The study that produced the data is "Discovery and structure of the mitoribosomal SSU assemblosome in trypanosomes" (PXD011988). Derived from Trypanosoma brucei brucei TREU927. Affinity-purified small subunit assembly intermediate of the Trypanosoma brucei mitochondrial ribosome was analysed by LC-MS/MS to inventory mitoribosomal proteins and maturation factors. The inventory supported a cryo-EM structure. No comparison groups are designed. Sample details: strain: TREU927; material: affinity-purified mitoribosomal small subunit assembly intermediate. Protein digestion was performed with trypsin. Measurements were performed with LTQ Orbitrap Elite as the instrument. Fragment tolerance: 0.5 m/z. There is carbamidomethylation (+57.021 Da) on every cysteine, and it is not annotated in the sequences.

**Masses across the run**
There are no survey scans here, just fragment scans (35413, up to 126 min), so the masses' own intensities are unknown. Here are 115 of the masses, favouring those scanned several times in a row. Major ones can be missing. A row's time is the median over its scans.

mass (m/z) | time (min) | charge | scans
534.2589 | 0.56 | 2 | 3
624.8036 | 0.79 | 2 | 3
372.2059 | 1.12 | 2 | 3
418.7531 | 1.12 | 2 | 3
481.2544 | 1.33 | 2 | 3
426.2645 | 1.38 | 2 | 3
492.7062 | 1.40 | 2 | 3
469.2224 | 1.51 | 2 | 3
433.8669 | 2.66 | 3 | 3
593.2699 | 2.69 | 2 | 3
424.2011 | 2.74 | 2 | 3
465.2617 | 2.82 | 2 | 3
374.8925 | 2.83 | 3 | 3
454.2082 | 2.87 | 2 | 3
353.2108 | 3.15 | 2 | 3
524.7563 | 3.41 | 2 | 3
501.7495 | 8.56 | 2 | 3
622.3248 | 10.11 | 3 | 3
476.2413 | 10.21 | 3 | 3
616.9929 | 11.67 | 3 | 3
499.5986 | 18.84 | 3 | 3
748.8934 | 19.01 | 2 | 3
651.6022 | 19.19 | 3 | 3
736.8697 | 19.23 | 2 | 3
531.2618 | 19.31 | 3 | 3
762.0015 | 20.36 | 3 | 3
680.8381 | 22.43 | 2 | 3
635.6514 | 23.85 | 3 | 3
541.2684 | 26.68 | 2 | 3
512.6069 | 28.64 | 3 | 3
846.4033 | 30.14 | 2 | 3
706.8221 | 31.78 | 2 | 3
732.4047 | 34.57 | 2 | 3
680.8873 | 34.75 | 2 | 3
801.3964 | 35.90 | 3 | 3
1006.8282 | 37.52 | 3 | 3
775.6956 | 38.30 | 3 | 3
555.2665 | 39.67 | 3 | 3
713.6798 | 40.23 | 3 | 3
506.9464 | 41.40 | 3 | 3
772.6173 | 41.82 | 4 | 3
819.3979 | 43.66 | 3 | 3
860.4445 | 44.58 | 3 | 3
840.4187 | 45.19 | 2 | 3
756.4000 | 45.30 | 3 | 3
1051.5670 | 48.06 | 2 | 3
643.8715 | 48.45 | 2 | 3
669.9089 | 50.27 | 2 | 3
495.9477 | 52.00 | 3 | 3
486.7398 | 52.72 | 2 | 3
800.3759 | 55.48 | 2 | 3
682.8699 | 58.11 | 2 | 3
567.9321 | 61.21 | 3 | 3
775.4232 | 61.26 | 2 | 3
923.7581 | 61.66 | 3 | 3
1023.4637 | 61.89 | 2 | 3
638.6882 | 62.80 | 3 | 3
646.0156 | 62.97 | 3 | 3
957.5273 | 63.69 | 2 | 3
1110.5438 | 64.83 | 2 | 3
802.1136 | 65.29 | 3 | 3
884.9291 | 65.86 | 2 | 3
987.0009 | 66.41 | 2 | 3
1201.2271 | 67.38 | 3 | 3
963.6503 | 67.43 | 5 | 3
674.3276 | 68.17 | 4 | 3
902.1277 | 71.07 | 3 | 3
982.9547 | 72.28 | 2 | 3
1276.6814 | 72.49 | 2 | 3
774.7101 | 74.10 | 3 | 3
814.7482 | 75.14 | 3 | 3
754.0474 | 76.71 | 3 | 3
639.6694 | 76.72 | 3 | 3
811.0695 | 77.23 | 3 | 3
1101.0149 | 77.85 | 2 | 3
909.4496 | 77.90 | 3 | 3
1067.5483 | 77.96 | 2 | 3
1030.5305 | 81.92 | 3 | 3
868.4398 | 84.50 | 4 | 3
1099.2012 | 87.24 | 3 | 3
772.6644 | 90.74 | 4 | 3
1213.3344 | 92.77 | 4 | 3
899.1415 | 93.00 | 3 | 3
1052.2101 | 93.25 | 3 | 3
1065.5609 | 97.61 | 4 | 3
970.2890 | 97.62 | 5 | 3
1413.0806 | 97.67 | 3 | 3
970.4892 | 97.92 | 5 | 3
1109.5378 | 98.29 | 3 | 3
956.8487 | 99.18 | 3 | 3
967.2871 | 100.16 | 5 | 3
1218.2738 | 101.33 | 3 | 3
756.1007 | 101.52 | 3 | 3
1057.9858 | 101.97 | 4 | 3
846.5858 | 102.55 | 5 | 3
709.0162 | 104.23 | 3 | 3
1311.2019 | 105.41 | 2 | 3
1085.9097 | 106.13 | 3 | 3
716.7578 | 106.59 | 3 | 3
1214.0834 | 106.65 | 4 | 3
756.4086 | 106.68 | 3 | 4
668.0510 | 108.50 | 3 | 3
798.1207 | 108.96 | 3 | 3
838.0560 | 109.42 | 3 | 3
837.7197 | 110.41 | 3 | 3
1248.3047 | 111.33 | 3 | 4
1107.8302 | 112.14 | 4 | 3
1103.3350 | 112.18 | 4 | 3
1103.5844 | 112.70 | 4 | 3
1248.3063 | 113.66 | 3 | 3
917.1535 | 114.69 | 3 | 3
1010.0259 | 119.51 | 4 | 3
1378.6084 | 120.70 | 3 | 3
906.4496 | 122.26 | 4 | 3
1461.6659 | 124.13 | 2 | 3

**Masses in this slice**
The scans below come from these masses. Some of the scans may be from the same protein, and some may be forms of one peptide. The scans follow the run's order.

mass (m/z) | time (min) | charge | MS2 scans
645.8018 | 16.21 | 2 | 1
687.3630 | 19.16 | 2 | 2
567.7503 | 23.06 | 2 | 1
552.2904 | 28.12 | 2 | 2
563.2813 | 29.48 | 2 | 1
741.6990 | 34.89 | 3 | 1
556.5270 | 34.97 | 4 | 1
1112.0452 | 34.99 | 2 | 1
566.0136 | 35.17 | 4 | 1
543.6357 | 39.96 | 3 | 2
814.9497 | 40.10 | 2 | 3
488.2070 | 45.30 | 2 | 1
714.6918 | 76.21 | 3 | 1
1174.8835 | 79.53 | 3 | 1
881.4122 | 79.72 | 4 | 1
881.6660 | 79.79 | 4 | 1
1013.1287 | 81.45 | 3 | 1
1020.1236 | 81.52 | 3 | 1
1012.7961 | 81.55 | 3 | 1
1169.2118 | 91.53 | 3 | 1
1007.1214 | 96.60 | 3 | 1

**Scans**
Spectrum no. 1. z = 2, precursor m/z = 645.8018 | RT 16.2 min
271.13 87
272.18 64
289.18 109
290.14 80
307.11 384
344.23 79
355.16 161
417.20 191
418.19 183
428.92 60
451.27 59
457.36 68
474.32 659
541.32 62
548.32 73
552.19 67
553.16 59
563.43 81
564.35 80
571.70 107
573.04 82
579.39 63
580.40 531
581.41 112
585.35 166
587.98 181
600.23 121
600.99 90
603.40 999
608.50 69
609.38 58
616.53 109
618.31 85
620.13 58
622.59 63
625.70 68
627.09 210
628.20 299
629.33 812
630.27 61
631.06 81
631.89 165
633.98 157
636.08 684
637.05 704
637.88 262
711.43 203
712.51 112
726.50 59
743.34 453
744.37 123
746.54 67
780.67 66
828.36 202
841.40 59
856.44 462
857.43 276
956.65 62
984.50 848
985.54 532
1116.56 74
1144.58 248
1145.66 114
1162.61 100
Ions assigned: 307.11 y2, 548.32 y4, 711.43 y5, 451.27 b3, 580.40 b4, 743.34 b5, 856.44 b6, 984.50 b7, 1144.58 b8, 289.18 y2-H2O, 417.20 y3-H2O, 637.05 precursor-H2O 2+, 581.41 b4 iso1, 712.51 y5 iso1, 744.37 b5 iso1, 857.43 b6 iso1, 985.54 b7 iso1, 1145.66 b8 iso1
Match: RYMEYLQCK
Match probability: 99%
Other possibilities: none in contention

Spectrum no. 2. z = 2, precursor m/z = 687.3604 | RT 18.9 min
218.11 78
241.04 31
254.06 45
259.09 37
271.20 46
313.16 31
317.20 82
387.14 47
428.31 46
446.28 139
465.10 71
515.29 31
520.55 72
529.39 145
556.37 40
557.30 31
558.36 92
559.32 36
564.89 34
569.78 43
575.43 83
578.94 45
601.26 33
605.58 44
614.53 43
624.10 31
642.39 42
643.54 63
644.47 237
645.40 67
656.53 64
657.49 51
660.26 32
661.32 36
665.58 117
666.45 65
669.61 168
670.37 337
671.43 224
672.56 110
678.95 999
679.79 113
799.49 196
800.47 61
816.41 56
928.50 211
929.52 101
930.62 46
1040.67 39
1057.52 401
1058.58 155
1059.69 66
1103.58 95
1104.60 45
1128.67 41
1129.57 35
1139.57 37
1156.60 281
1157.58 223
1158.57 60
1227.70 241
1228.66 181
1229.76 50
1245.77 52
Ions assigned: 218.11 y2, 317.20 y3, 446.28 y4, 575.43 y5, 816.41 y7, 1103.58 y9, 271.20 b2, 558.36 b4, 671.43 b5, 799.49 b6, 928.50 b7, 1057.52 b8, 529.39 b8 2+, 1156.60 b9, 1227.70 b10, 428.31 y4-H2O, 254.06 b2-NH3, 1139.57 b9-NH3, 1128.67 a9, 559.32 b4 iso1, 672.56 b5 iso1, 800.47 b6 iso1, 929.52 b7 iso1, 1058.58 b8 iso1, 1104.60 y9 iso1, 1157.58 b9 iso1, 1228.66 b10 iso1
Match: NRTWLQEEVAK
Match probability: 99%
Other possibilities: none in contention

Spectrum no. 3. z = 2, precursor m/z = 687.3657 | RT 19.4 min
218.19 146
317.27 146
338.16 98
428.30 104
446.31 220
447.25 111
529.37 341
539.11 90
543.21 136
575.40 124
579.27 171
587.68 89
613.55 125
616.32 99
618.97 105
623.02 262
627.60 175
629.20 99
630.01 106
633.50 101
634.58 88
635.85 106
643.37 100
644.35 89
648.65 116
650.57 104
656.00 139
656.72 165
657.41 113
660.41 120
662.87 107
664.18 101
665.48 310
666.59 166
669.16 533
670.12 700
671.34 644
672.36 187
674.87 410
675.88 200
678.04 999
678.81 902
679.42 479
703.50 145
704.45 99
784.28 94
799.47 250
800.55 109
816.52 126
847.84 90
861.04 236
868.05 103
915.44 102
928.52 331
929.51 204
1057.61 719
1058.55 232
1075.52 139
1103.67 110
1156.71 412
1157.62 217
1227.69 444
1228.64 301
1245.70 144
Same precursor as scan 2. Shared peaks include that scan's b9, b10, y2, y3, y4, y5, y7 and y9.
Ions assigned: 218.19 y2, 317.27 y3, 446.31 y4, 575.40 y5, 703.50 y6, 816.52 y7, 1103.67 y9, 799.47 b6, 928.52 b7, 1057.61 b8, 529.37 b8 2+, 1156.71 b9, 1227.69 b10, 428.30 y4-H2O, 643.37 a5, 678.04 precursor-H2O 2+, 800.55 b6 iso1, 929.51 b7 iso1, 1058.55 b8 iso1, 1157.62 b9 iso1, 1228.64 b10 iso1
Match: NRTWLQEEVAK
Match probability: 90%
Other possibilities: none in contention

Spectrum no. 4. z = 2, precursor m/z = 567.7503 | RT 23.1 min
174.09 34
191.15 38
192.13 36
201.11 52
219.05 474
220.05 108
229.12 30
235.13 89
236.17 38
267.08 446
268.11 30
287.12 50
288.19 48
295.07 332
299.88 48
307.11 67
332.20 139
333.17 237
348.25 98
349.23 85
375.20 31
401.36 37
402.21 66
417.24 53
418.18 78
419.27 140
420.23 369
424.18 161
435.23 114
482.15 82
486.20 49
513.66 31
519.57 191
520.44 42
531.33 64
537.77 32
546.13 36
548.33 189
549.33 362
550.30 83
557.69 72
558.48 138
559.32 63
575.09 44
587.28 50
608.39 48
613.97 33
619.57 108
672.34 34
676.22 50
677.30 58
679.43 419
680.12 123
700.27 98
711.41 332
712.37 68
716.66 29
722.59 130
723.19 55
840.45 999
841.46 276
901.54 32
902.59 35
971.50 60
Compared with scan 1, this peptide measures about 156.10 Da lighter. Recurring here: that scan's y2, y4 and y5. Moved by the same mass: scan 1's b3 to 295.07 (b2 here), b4 to 424.18 (b3 here), b5 to 587.28 (b4 here), b6 to 700.27 (b5 here).
Ions assigned: 307.11 y2, 435.23 y3, 548.33 y4, 711.41 y5, 840.45 y6, 971.50 y7, 486.20 y7 2+, 295.07 b2, 424.18 b3, 587.28 b4, 700.27 b5, 417.24 y3-H2O, 418.18 y3-NH3, 531.33 y4-NH3, 267.08 a2, 672.34 a5, 712.37 y5 iso1, 841.46 y6 iso1
Match: YMEYLQCK
Match probability: 99%
Other possibilities: none in contention

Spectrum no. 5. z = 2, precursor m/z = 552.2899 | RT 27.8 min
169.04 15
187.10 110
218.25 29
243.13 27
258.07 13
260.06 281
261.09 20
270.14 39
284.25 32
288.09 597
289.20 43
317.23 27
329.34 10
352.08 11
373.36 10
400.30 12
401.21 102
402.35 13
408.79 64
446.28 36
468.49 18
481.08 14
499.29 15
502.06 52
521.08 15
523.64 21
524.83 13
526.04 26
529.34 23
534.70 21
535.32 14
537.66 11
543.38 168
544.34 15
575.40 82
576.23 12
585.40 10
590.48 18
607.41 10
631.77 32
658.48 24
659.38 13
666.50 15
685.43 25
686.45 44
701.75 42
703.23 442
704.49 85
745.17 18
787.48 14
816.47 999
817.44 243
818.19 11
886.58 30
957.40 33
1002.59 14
Against scan 2, this peptide measures about 270.14 Da lighter. Recurring here: scan 2's y2, y3, y4, y5 and y7. Shifted by that mass: scan 2's b4 to 288.09 (b2 here), b5 to 401.21 (b3 here), b6 to 529.34 (b4 here), b7 to 658.48 (b5 here), b9 to 886.58 (b7 here).
Ions assigned: 218.25 y2, 317.23 y3, 446.28 y4, 575.40 y5, 703.23 y6, 816.47 y7, 408.79 y7 2+, 502.06 y8 2+, 288.09 b2, 401.21 b3, 529.34 b4, 658.48 b5, 886.58 b7, 957.40 b8, 685.43 y6-H2O, 686.45 y6-NH3, 270.14 b2-H2O, 260.06 a2, 543.38 precursor-H2O 2+, 402.35 b3 iso1, 576.23 y5 iso1, 659.38 b5 iso1, 817.44 y7 iso1
Match: TWLQEEVAK
Match probability: 99%
Other possibilities: none in contention

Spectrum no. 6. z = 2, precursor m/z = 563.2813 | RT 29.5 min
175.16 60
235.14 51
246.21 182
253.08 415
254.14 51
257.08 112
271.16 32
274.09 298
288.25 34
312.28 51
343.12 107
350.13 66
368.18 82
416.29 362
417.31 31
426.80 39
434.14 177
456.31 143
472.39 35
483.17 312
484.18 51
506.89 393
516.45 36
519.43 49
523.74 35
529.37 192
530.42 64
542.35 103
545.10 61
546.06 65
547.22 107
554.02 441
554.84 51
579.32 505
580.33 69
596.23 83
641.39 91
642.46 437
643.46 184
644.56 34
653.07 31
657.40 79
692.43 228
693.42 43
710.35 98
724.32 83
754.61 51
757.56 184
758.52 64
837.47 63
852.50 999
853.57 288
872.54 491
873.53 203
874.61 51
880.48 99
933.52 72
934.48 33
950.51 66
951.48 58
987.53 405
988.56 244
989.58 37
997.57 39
Ions assigned: 175.16 y1, 246.21 y2, 416.29 y4, 579.32 y5, 692.43 y6, 852.50 y7, 426.80 y7 2+, 506.89 y8 2+, 274.09 b2, 434.14 b3, 547.22 b4, 710.35 b5, 880.48 b7, 951.48 b8, 257.08 b2-NH3, 933.52 b8-H2O, 554.02 precursor-H2O 2+, 417.31 y4 iso1, 580.33 y5 iso1, 693.42 y6 iso1, 853.57 y7 iso1, 934.48 b8-H2O iso1
Match: LCCIYGLAR
Match probability: 99%
Other possibilities: none in contention

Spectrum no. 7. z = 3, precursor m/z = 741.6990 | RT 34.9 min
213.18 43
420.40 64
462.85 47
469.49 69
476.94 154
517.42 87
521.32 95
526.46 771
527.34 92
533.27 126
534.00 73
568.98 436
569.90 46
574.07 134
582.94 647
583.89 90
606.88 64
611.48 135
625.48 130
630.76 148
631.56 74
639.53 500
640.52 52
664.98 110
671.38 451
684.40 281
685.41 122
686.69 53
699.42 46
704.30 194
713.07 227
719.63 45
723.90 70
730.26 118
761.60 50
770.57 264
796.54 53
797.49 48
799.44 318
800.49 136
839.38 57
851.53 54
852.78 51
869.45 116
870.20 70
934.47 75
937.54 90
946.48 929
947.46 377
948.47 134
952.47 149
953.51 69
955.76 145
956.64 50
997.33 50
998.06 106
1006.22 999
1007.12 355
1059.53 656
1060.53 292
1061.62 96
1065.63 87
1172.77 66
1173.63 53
Ions assigned: 521.32 y4, 684.40 y5, 799.44 y6, 946.48 y7, 1059.53 y8, 1172.77 y9, 869.45 y14 2+, 955.76 y16 2+, 1006.22 y17 2+, 213.18 b2, 937.54 b9, 526.46 b10 2+, 582.94 b11 2+, 639.53 b12 2+, 713.07 b13 2+, 770.57 b14 2+, 796.54 y13-H2O 2+, 517.42 b10-H2O 2+, 761.60 b14-H2O 2+, 574.07 b11-H2O 2+ or y14-H2O 3+, 671.38 b7 or y17 3+, 685.41 y5 iso1, 947.46 y7 iso1, 1060.53 y8 iso1, 1173.63 y9 iso1
Match: LVTGDKGEHNILFDYCVSR
Match probability: 99%
Other possibilities: none in contention

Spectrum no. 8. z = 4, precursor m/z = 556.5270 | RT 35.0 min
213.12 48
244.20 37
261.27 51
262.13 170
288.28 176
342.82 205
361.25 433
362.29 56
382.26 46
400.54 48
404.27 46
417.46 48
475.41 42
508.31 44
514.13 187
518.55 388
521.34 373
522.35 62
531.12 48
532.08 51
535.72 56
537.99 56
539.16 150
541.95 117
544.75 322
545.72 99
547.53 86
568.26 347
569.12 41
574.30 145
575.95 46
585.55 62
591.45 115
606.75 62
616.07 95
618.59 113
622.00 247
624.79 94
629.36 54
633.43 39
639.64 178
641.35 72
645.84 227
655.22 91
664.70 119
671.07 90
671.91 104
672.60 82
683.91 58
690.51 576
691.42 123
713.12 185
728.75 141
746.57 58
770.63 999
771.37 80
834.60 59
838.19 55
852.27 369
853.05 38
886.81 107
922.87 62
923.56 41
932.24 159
Same neutral mass as scan 7, at another charge and at about the same time. Recurring here: that scan's b2, b12 2+, b13 2+, b14 2+ and y4.
Ions assigned: 262.13 y2, 361.25 y3, 521.34 y4, 261.27 y4 2+, 342.82 y5 2+, 518.55 y12 3+, 618.59 y15 3+, 213.12 b2, 639.64 b12 2+, 713.12 b13 2+, 770.63 b14 2+, 514.13 b14 3+, 852.27 b15 2+, 568.26 b15 3+, 932.24 b16 2+, 622.00 b16 3+, 244.20 y2-H2O, 362.29 y3 iso1, 522.35 y4 iso1
Match: LVTGDKGEHNILFDYCVSR
Match probability: 99%
Other possibilities: none in contention

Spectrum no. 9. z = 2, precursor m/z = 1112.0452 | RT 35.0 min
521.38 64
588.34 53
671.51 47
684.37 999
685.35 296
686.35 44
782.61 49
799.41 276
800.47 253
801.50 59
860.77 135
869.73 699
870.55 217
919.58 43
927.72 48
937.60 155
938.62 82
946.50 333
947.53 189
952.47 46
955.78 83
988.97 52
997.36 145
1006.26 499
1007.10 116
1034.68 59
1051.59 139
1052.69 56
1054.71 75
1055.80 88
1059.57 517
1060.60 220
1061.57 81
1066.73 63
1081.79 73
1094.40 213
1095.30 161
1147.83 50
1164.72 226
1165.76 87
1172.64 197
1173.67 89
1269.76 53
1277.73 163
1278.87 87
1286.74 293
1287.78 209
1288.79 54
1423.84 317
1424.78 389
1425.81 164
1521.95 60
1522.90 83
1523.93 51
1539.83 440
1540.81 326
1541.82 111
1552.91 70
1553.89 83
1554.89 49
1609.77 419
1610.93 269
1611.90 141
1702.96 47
The same neutral mass as scan 7, at another charge and at about the same time. Shared peaks include that scan's y5, y6, y7, y8, y9, y14 2+, y16 2+ and y17 2+.
Ions assigned: 521.38 y4, 684.37 y5, 799.41 y6, 946.50 y7, 1059.57 y8, 1172.64 y9, 1286.74 y10, 1423.84 y11, 1552.91 y12, 1609.77 y13, 869.73 y14 2+, 955.78 y16 2+, 1006.26 y17 2+, 1055.80 y18 2+, 671.51 b7, 800.47 b8, 937.60 b9, 1051.59 b10, 1164.72 b11, 1277.73 b12, 1424.78 b13, 1539.83 b14, 1702.96 b15, 1269.76 y10-NH3, 782.61 b8-H2O, 919.58 b9-H2O, 1034.68 b10-NH3, 1521.95 b14-H2O, 1522.90 b14-NH3, 685.35 y5 iso1, 801.50 b8 iso1, 938.62 b9 iso1, 947.53 y7 iso1, 1052.69 b10 iso1, 1060.60 y8 iso1, 1165.76 b11 iso1, 1173.67 y9 iso1, 1278.87 b12 iso1, 1287.78 y10 iso1, 1425.81 b13 iso1, 1523.93 b14-NH3 iso1, 1540.81 b14 iso1, 1553.89 y12 iso1, 1610.93 y13 iso1
Match: LVTGDKGEHNILFDYCVSR
Match probability: 99%
Other possibilities: none in contention

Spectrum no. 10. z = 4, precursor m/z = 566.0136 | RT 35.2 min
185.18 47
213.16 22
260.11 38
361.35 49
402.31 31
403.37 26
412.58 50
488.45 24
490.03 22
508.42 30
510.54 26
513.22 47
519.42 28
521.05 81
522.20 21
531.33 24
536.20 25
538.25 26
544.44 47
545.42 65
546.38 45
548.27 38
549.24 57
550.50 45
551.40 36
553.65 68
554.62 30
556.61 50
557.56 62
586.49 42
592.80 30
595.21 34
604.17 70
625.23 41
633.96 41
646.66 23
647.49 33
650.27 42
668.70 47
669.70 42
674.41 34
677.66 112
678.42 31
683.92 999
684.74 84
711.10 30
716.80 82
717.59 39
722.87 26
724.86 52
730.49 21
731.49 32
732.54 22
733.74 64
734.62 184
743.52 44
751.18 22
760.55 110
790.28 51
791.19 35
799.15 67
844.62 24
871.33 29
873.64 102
Ions assigned: 521.05 y4, 799.15 y6, 716.80 y18 3+, 677.66 y17-H2O 3+, 683.92 y5 or y17 3+, 522.20 y4 iso1
Match: LVTGDKGEHNILFDYCVSR, carrying a calcium ion in place of two protons (+37.947 Da) at an undetermined site
Match probability: 90%
Other possibilities: none in contention

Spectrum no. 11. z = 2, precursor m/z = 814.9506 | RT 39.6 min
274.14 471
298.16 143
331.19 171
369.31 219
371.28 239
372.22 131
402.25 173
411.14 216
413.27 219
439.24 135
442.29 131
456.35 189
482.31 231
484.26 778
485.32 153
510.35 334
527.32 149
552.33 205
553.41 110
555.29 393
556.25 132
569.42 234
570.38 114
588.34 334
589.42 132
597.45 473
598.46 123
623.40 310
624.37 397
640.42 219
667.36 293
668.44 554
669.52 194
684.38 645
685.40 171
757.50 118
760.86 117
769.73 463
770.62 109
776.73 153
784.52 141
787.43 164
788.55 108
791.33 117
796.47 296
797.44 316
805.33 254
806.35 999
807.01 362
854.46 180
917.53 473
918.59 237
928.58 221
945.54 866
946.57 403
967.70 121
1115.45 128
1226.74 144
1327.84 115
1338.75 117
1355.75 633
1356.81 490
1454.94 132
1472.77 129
Ions assigned: 274.14 y2, 684.38 y6, 797.44 y7, 854.46 y8, 967.70 y9, 484.26 y9 2+, 1472.77 y13, 945.54 b8, 1226.74 b11, 1355.75 b12, 667.36 y6-NH3, 757.50 b6-H2O, 928.58 b8-NH3, 1338.75 b12-NH3, 806.35 precursor-H2O 2+, 685.40 y6 iso1, 946.57 b8 iso1, 1356.81 b12 iso1
Match: RVCFVLGIPPSEVR
Match probability: 99%
Other possibilities: none in contention

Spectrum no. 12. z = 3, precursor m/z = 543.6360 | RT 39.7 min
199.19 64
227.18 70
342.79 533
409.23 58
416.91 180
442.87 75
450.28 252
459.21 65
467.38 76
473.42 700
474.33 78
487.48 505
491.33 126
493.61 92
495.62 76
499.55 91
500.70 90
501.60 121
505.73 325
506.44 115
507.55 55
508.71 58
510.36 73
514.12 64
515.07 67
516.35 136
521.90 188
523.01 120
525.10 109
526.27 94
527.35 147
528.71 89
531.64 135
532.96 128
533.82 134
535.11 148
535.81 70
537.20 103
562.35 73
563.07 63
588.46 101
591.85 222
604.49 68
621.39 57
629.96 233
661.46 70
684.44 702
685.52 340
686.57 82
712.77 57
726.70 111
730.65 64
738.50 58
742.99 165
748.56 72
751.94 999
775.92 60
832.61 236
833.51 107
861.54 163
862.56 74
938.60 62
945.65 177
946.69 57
Ions assigned: 684.44 y6, 342.79 y6 2+, 533.82 y10 2+, 832.61 b7, 416.91 b7 2+, 945.65 b8, 473.42 b8 2+, 521.90 b9 2+, 525.10 y10-H2O 2+, 685.52 y6 iso1, 833.51 b7 iso1, 946.69 b8 iso1
Match: RVCFVLGIPPSEVR
Match probability: 90%
Other possibilities: none in contention

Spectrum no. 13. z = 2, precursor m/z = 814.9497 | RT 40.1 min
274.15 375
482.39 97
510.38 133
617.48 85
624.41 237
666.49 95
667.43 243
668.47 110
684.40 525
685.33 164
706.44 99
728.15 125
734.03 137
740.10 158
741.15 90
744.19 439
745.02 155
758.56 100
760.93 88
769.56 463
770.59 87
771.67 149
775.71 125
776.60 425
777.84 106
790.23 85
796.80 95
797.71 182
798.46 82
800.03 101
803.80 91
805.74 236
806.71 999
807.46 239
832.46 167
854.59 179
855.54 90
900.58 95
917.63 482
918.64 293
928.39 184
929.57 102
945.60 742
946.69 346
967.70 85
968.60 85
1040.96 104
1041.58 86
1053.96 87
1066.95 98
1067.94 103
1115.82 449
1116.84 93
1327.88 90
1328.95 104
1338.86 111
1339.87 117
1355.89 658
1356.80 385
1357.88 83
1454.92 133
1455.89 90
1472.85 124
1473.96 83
The same neutral mass as scan 12, in a different charge state and at about the same time. The peaks in common include scan 12's b7, b8 and y6.
Ions assigned: 274.15 y2, 684.40 y6, 797.71 y7, 854.59 y8, 967.70 y9, 1472.85 y13, 775.71 b6, 832.46 b7, 945.60 b8, 1355.89 b12, 1454.92 b13, 666.49 y6-H2O, 667.43 y6-NH3, 758.56 b6-NH3, 1338.86 b12-NH3, 728.15 b13 2+ or y13-H2O 2+, 668.47 y6-NH3 iso1, 685.33 y6 iso1, 855.54 y8 iso1, 946.69 b8 iso1, 1339.87 b12-NH3 iso1, 1356.80 b12 iso1, 1455.89 b13 iso1, 1473.96 y13 iso1
Match: RVCFVLGIPPSEVR
Match probability: 99%
Other possibilities: none in contention

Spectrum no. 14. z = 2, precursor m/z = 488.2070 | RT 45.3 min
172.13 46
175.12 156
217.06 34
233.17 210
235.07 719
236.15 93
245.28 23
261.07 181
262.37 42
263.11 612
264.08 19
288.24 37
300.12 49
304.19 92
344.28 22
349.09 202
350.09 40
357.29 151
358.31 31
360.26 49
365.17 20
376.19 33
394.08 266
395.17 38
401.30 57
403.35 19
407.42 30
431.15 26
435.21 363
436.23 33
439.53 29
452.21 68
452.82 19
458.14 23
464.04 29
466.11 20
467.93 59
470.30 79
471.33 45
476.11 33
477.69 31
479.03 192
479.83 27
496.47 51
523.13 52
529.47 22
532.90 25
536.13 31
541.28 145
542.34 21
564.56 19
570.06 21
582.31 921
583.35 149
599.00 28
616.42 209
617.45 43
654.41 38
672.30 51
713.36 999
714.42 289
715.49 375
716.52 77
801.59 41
Ions assigned: 175.12 y1, 304.19 y2, 435.21 y3, 582.31 y4, 713.36 y5, 357.29 y5 2+, 263.11 b2, 394.08 b3, 541.28 b4, 672.30 b5, 376.19 b3-H2O, 523.13 b4-H2O, 235.07 a2, 479.03 precursor-H2O 2+, 395.17 b3 iso1, 436.23 y3 iso1, 542.34 b4 iso1, 583.35 y4 iso1, 714.42 y5 iso1
Match: DFMFMER
Match probability: 99%
Other possibilities: none in contention

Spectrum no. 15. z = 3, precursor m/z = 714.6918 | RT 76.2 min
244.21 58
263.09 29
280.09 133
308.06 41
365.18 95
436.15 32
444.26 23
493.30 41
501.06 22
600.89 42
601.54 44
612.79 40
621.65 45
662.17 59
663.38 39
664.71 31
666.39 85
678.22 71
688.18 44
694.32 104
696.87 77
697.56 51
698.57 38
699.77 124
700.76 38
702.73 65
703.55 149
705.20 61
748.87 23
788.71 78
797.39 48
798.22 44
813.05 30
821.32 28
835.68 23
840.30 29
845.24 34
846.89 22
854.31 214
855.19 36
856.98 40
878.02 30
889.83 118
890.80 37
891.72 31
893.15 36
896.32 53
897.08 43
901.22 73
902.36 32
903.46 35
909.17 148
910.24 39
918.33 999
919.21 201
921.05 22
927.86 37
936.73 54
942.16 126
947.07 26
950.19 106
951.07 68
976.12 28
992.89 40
Ions assigned: 244.21 y2, 854.31 y16 2+, 889.83 y17 2+, 918.33 y18 2+, 365.18 b3, 436.15 b4, 950.19 b18 2+, 909.17 y18-H2O 2+, 280.09 a2
Match: CFGALNADILQISSLTGVPK with a calcium ion in place of two protons (+37.947 Da) (unlocalised)
Match probability: 90%
Other possibilities: none in contention

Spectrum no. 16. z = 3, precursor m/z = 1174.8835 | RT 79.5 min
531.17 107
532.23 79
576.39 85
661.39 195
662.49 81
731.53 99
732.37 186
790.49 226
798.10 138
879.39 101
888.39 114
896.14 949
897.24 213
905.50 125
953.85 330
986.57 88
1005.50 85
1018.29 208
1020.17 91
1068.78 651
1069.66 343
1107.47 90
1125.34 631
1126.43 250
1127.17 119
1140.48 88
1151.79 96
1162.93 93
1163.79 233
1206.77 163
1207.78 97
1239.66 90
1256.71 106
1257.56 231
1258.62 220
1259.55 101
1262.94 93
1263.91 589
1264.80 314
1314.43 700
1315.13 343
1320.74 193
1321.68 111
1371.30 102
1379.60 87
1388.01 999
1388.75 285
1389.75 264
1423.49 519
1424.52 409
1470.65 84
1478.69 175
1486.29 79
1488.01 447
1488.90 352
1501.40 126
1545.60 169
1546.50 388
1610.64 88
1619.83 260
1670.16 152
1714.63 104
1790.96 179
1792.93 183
Ions assigned: 661.39 y5, 790.49 y6, 905.50 y7, 1151.79 y9, 576.39 y9 2+, 798.10 y13 2+, 1790.96 y15, 896.14 y15 2+, 953.85 y16 2+, 1018.29 y17 2+, 1068.78 y18 2+, 1125.34 y19 2+, 1206.77 y20 2+, 1263.91 y21 2+, 1314.43 y22 2+, 1388.01 y23 2+, 1423.49 y24 2+, 1488.01 y25 2+, 1545.60 y26 2+, 731.53 b7-H2O, 732.37 b7-NH3, 879.39 b8-NH3, 1256.71 b11-H2O, 1257.56 b11-NH3, 986.57 y8-H2O or y25-H2O 3+, 1379.60 y11 or y23-NH3 2+, 662.49 y5 iso1, 1258.62 b11-NH3 iso1
Match: QGTFDEAFTNYITEDPVTNDIFVDERNPFK
Match probability: 99%
Other possibilities: none in contention

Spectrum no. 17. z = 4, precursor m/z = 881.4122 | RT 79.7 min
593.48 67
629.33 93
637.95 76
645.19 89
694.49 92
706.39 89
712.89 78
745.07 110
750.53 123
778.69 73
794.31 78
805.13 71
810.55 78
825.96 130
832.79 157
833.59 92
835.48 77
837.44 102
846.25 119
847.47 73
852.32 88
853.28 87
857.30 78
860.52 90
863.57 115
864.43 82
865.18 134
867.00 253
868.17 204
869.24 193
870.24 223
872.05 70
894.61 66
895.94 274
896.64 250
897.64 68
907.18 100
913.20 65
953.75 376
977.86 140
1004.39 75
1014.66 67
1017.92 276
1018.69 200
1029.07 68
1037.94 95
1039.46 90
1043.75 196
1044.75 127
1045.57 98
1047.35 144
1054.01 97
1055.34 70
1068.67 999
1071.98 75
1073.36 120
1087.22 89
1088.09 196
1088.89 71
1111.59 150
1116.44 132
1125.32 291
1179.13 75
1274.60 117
The same neutral mass as scan 16, at another charge and at about the same time. Recurring here: that scan's y15 2+, y16 2+, y17 2+, y18 2+ and y19 2+.
Ions assigned: 895.94 y15 2+, 953.75 y16 2+, 1017.92 y17 2+, 1068.67 y18 2+, 712.89 y18 3+, 1125.32 y19 2+, 1111.59 b10, 1274.60 b11, 867.00 b15 2+
Match: QGTFDEAFTNYITEDPVTNDIFVDERNPFK
Match probability: 90%
Other possibilities: none in contention

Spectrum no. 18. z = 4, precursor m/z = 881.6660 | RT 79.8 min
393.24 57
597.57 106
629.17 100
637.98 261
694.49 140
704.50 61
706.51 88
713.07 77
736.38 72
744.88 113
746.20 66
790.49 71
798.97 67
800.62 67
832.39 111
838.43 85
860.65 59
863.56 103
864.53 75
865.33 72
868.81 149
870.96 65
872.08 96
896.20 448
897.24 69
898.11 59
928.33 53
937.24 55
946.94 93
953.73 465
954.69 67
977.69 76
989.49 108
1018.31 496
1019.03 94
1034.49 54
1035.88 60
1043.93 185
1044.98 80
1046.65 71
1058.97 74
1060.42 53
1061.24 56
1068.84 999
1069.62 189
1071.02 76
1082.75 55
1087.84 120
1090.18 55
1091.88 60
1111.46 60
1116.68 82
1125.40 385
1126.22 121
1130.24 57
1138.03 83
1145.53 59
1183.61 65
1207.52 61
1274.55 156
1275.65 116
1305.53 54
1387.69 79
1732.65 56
Ions assigned: 790.49 y6, 896.20 y15 2+, 953.73 y16 2+, 1018.31 y17 2+, 1068.84 y18 2+, 1125.40 y19 2+, 1111.46 b10, 1274.55 b11, 637.98 b11 2+, 694.49 b12 2+, 1732.65 b15, 1130.24 b20 2+, 1275.65 b11 iso1
Match: QGTFDEAFTNYITEDPVTNDIFVDERNPFK selected as M+1
Match probability: 75%
Other possibilities: QGTFDEAFTNYITEDPVTN[Deamidated]DIFVDERNPFK (10%); none of these (15%)

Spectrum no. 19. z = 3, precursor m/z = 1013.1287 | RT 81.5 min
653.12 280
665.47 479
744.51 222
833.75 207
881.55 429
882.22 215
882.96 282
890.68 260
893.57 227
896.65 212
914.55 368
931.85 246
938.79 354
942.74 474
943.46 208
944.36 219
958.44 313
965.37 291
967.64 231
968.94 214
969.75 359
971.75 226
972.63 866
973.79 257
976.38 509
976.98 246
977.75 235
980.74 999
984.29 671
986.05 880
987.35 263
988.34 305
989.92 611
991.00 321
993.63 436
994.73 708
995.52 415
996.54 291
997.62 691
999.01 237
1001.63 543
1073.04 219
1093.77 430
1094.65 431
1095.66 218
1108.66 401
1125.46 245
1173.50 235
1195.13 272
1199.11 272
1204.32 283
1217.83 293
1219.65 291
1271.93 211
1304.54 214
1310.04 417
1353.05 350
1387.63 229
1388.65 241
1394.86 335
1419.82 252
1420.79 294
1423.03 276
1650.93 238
Ions assigned: 665.47 y5, 893.57 y7, 1108.66 y9, 1304.54 y11, 653.12 y11 2+, 1419.82 y12, 882.22 y15 2+, 896.65 b8, 997.62 b9, 1387.63 b12, 965.37 b17 2+, 1310.04 b23 2+, 1423.03 b25-H2O 2+, 1388.65 b12 iso1
Match: QGTFDEAFTNYITEDPVTNDIFVDER selected as M+1
Match probability: 45%
Other possibilities: QGTFDEAFTN[Deamidated]YITEDPVTNDIFVDER (35%); none of these (20%)

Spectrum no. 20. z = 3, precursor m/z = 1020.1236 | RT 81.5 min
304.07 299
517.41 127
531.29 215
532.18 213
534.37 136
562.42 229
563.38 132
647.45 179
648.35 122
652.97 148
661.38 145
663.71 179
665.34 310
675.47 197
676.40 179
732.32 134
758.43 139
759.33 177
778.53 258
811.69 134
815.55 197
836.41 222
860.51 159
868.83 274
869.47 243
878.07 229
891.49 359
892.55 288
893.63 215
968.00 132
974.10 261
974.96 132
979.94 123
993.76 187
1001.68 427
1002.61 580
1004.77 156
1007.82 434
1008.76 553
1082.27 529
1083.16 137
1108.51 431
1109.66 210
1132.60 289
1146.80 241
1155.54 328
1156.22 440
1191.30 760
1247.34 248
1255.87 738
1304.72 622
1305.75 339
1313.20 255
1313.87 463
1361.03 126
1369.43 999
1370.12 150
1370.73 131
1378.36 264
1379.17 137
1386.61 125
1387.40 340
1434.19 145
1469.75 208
Compared with scan 16, this peptide measures about 464.28 Da lighter. Moved by the same mass, divided by the ion's charge: scan 16's y18 2+ to 836.41 (y14 2+ here), y22 2+ to 1082.27 (y18 2+ here), y23 2+ to 1155.54 (y19 2+ here), y24 2+ to 1191.30 (y20 2+ here), y25 2+ to 1255.87 (y21 2+ here).
Ions assigned: 304.07 y2, 665.34 y5, 778.53 y6, 1108.51 y9, 1304.72 y11, 652.97 y11 2+, 836.41 y14 2+, 1082.27 y18 2+, 1155.54 y19 2+, 1191.30 y20 2+, 1255.87 y21 2+, 1313.20 y22 2+, 1386.61 y23 2+, 878.07 b15 2+, 531.29 b5-H2O, 732.32 b7-NH3, 868.83 b15-H2O 2+, 1369.43 b24-H2O 2+ or b12-H2O, 1109.66 y9 iso1, 1305.75 y11 iso1
Match: QGTFDEAFTNYITEDPVTNDIFVDER plus a sodium ion in place of a proton (+21.982 Da), site not determined
Match probability: 90%
Other possibilities: none in contention

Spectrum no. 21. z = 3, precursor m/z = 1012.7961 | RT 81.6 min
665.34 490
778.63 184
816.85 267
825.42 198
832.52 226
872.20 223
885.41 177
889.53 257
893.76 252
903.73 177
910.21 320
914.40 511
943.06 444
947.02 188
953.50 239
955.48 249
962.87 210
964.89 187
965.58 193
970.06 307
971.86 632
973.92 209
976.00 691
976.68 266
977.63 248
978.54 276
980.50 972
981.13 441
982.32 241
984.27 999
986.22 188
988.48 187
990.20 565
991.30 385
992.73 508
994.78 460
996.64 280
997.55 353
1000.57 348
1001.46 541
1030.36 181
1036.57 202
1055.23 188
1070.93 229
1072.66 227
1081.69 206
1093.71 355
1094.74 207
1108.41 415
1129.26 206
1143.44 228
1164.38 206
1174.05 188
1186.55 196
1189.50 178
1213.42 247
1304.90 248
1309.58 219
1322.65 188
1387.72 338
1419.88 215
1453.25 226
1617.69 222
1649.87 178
Against scan 20, this peptide measures about 21.98 Da lighter. Shared peaks include scan 20's y5, y6, y9 and y11. Moved by the same mass, divided by the ion's charge: that scan's y14 2+ to 825.42, y18 2+ to 1070.93.
Ions assigned: 665.34 y5, 778.63 y6, 1108.41 y9, 1304.90 y11, 1419.88 y12, 1649.87 y14, 825.42 y14 2+, 1070.93 y18 2+, 997.55 b9, 1387.72 b12, 1617.69 b14, 964.89 b17 2+, 1072.66 b19 2+, 1186.55 b21 2+, 1309.58 b23 2+
Match: QGTFDEAFTNYITEDPVTNDIFVDER
Match probability: 90%
Other possibilities: none in contention

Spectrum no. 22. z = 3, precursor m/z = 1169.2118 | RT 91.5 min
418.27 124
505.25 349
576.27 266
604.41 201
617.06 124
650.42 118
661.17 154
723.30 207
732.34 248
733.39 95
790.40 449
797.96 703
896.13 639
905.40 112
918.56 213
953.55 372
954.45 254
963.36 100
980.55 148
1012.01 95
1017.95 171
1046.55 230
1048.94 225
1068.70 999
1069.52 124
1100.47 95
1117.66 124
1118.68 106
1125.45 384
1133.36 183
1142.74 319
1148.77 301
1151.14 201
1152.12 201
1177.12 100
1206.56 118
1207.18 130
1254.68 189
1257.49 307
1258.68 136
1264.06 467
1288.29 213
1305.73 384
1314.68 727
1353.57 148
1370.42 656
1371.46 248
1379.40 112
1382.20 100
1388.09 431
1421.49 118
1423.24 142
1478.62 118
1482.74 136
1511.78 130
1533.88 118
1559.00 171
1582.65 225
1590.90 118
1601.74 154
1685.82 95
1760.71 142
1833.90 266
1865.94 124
Relative to scan 17, the neutral mass is about 17.01 Da lighter. Recurring here: that scan's y15 2+, y16 2+, y17 2+, y18 2+ and y19 2+. Shifted by that mass: that scan's b11 to 1257.49.
Ions assigned: 505.25 y4, 790.40 y6, 905.40 y7, 576.27 y9 2+, 797.96 y13 2+, 896.13 y15 2+, 953.55 y16 2+, 1017.95 y17 2+, 1068.70 y18 2+, 1125.45 y19 2+, 1206.56 y20 2+, 1264.06 y21 2+, 1388.09 y23 2+, 661.17 b6, 732.34 b7, 1257.49 b11, 1254.68 y21-H2O 2+, 963.36 b9-NH3, 1353.57 b12-NH3, 1582.65 b14-H2O, 1423.24 b25 2+ or y24 2+, 733.39 b7 iso1, 1258.68 b11 iso1
Match: [Gln->pyro-Glu]-QGTFDEAFTNYITEDPVTNDIFVDERNPFK
Match probability: 99%
Other possibilities: none in contention

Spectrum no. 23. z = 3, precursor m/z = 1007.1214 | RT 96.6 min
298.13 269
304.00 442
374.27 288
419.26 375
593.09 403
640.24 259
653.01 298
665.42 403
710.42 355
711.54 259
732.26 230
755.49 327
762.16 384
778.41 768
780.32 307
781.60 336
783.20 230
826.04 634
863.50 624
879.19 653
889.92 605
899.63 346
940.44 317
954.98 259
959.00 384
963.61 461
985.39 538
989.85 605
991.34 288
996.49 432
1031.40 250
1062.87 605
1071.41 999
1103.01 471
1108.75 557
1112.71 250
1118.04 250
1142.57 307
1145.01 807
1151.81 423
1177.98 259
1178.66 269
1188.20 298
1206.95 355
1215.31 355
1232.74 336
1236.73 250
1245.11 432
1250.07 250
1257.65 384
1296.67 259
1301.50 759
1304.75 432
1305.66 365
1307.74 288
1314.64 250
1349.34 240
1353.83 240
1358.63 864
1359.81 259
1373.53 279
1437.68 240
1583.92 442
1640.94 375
Relative to scan 21, the neutral mass is about 17.02 Da lighter. Shared peaks include scan 21's y5, y6, y9, y11 and y18 2+. Moved by the same mass, divided by the ion's charge: scan 21's b21 2+ to 1177.98, b23 2+ to 1301.50.
Ions assigned: 304.00 y2, 419.26 y3, 665.42 y5, 778.41 y6, 1108.75 y9, 1304.75 y11, 653.01 y11 2+, 963.61 y16 2+, 1071.41 y18 2+, 1145.01 y19 2+, 732.26 b7, 1257.65 b11, 1177.98 b21 2+, 1301.50 b23 2+, 1358.63 b24 2+, 1112.71 b20-H2O 2+, 1305.66 y11 iso1
Match: [Gln->pyro-Glu]-QGTFDEAFTNYITEDPVTNDIFVDER
Match probability: 90%
Other possibilities: none in contention

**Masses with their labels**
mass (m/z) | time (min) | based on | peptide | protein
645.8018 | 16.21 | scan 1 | RYMEYLQCK | Tb06.26G9.580
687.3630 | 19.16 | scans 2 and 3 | NRTWLQEEVAK | Tb06.26G9.580
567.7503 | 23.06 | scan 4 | YMEYLQCK | Tb06.26G9.580
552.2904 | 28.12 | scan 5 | TWLQEEVAK | Tb06.26G9.580
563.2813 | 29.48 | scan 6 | LCCIYGLAR | Tb06.26G9.580
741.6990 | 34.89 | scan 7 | LVTGDKGEHNILFDYCVSR | Tb06.26G9.580
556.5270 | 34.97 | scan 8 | LVTGDKGEHNILFDYCVSR | Tb06.26G9.580
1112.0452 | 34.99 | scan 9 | LVTGDKGEHNILFDYCVSR | Tb06.26G9.580
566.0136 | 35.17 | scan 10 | LVTGDKGEHNILFDYCVSR and a calcium ion in place of two protons (+37.947 Da), position not fixed by the fragments | Tb06.26G9.580
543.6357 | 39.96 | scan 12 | RVCFVLGIPPSEVR | Tb06.26G9.580
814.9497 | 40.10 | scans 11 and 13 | RVCFVLGIPPSEVR | Tb06.26G9.580
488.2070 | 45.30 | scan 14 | DFMFMER | Tb06.26G9.580
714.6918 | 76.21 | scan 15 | CFGALNADILQISSLTGVPK plus a calcium ion in place of two protons (+37.947 Da), site not determined | Tb06.26G9.580
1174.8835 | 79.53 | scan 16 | QGTFDEAFTNYITEDPVTNDIFVDERNPFK | Tb06.26G9.580
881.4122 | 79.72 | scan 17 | QGTFDEAFTNYITEDPVTNDIFVDERNPFK | Tb06.26G9.580
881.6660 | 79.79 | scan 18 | QGTFDEAFTNYITEDPVTNDIFVDERNPFK selected as M+1 (uncertain) | Tb06.26G9.580
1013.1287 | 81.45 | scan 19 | QGTFDEAFTNYITEDPVTNDIFVDER selected as M+1 (only a guess) | Tb06.26G9.580, if the peptide is right
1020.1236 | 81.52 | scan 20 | QGTFDEAFTNYITEDPVTNDIFVDER and a sodium ion in place of a proton (+21.982 Da), position not fixed by the fragments | Tb06.26G9.580
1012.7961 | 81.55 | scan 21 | QGTFDEAFTNYITEDPVTNDIFVDER | Tb06.26G9.580
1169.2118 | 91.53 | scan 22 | [Gln->pyro-Glu]-QGTFDEAFTNYITEDPVTNDIFVDERNPFK | Tb06.26G9.580
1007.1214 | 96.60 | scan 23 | [Gln->pyro-Glu]-QGTFDEAFTNYITEDPVTNDIFVDER | Tb06.26G9.580

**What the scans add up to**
- Scans 1, 2, 3, 4, 5, 6, 7, 8, 9, 10, 11, 12, 13, 14, 15, 16, 17, 18, 20, 21, 22 and 23: 11 peptides of Uncharacterized protein (Tb06.26G9.580, Q587C2). These scans cover residues 96-115, 122-132, 159-204, 238-246, 257-275 and 327-340 of its 407 residues. Scan 19 may belong here too.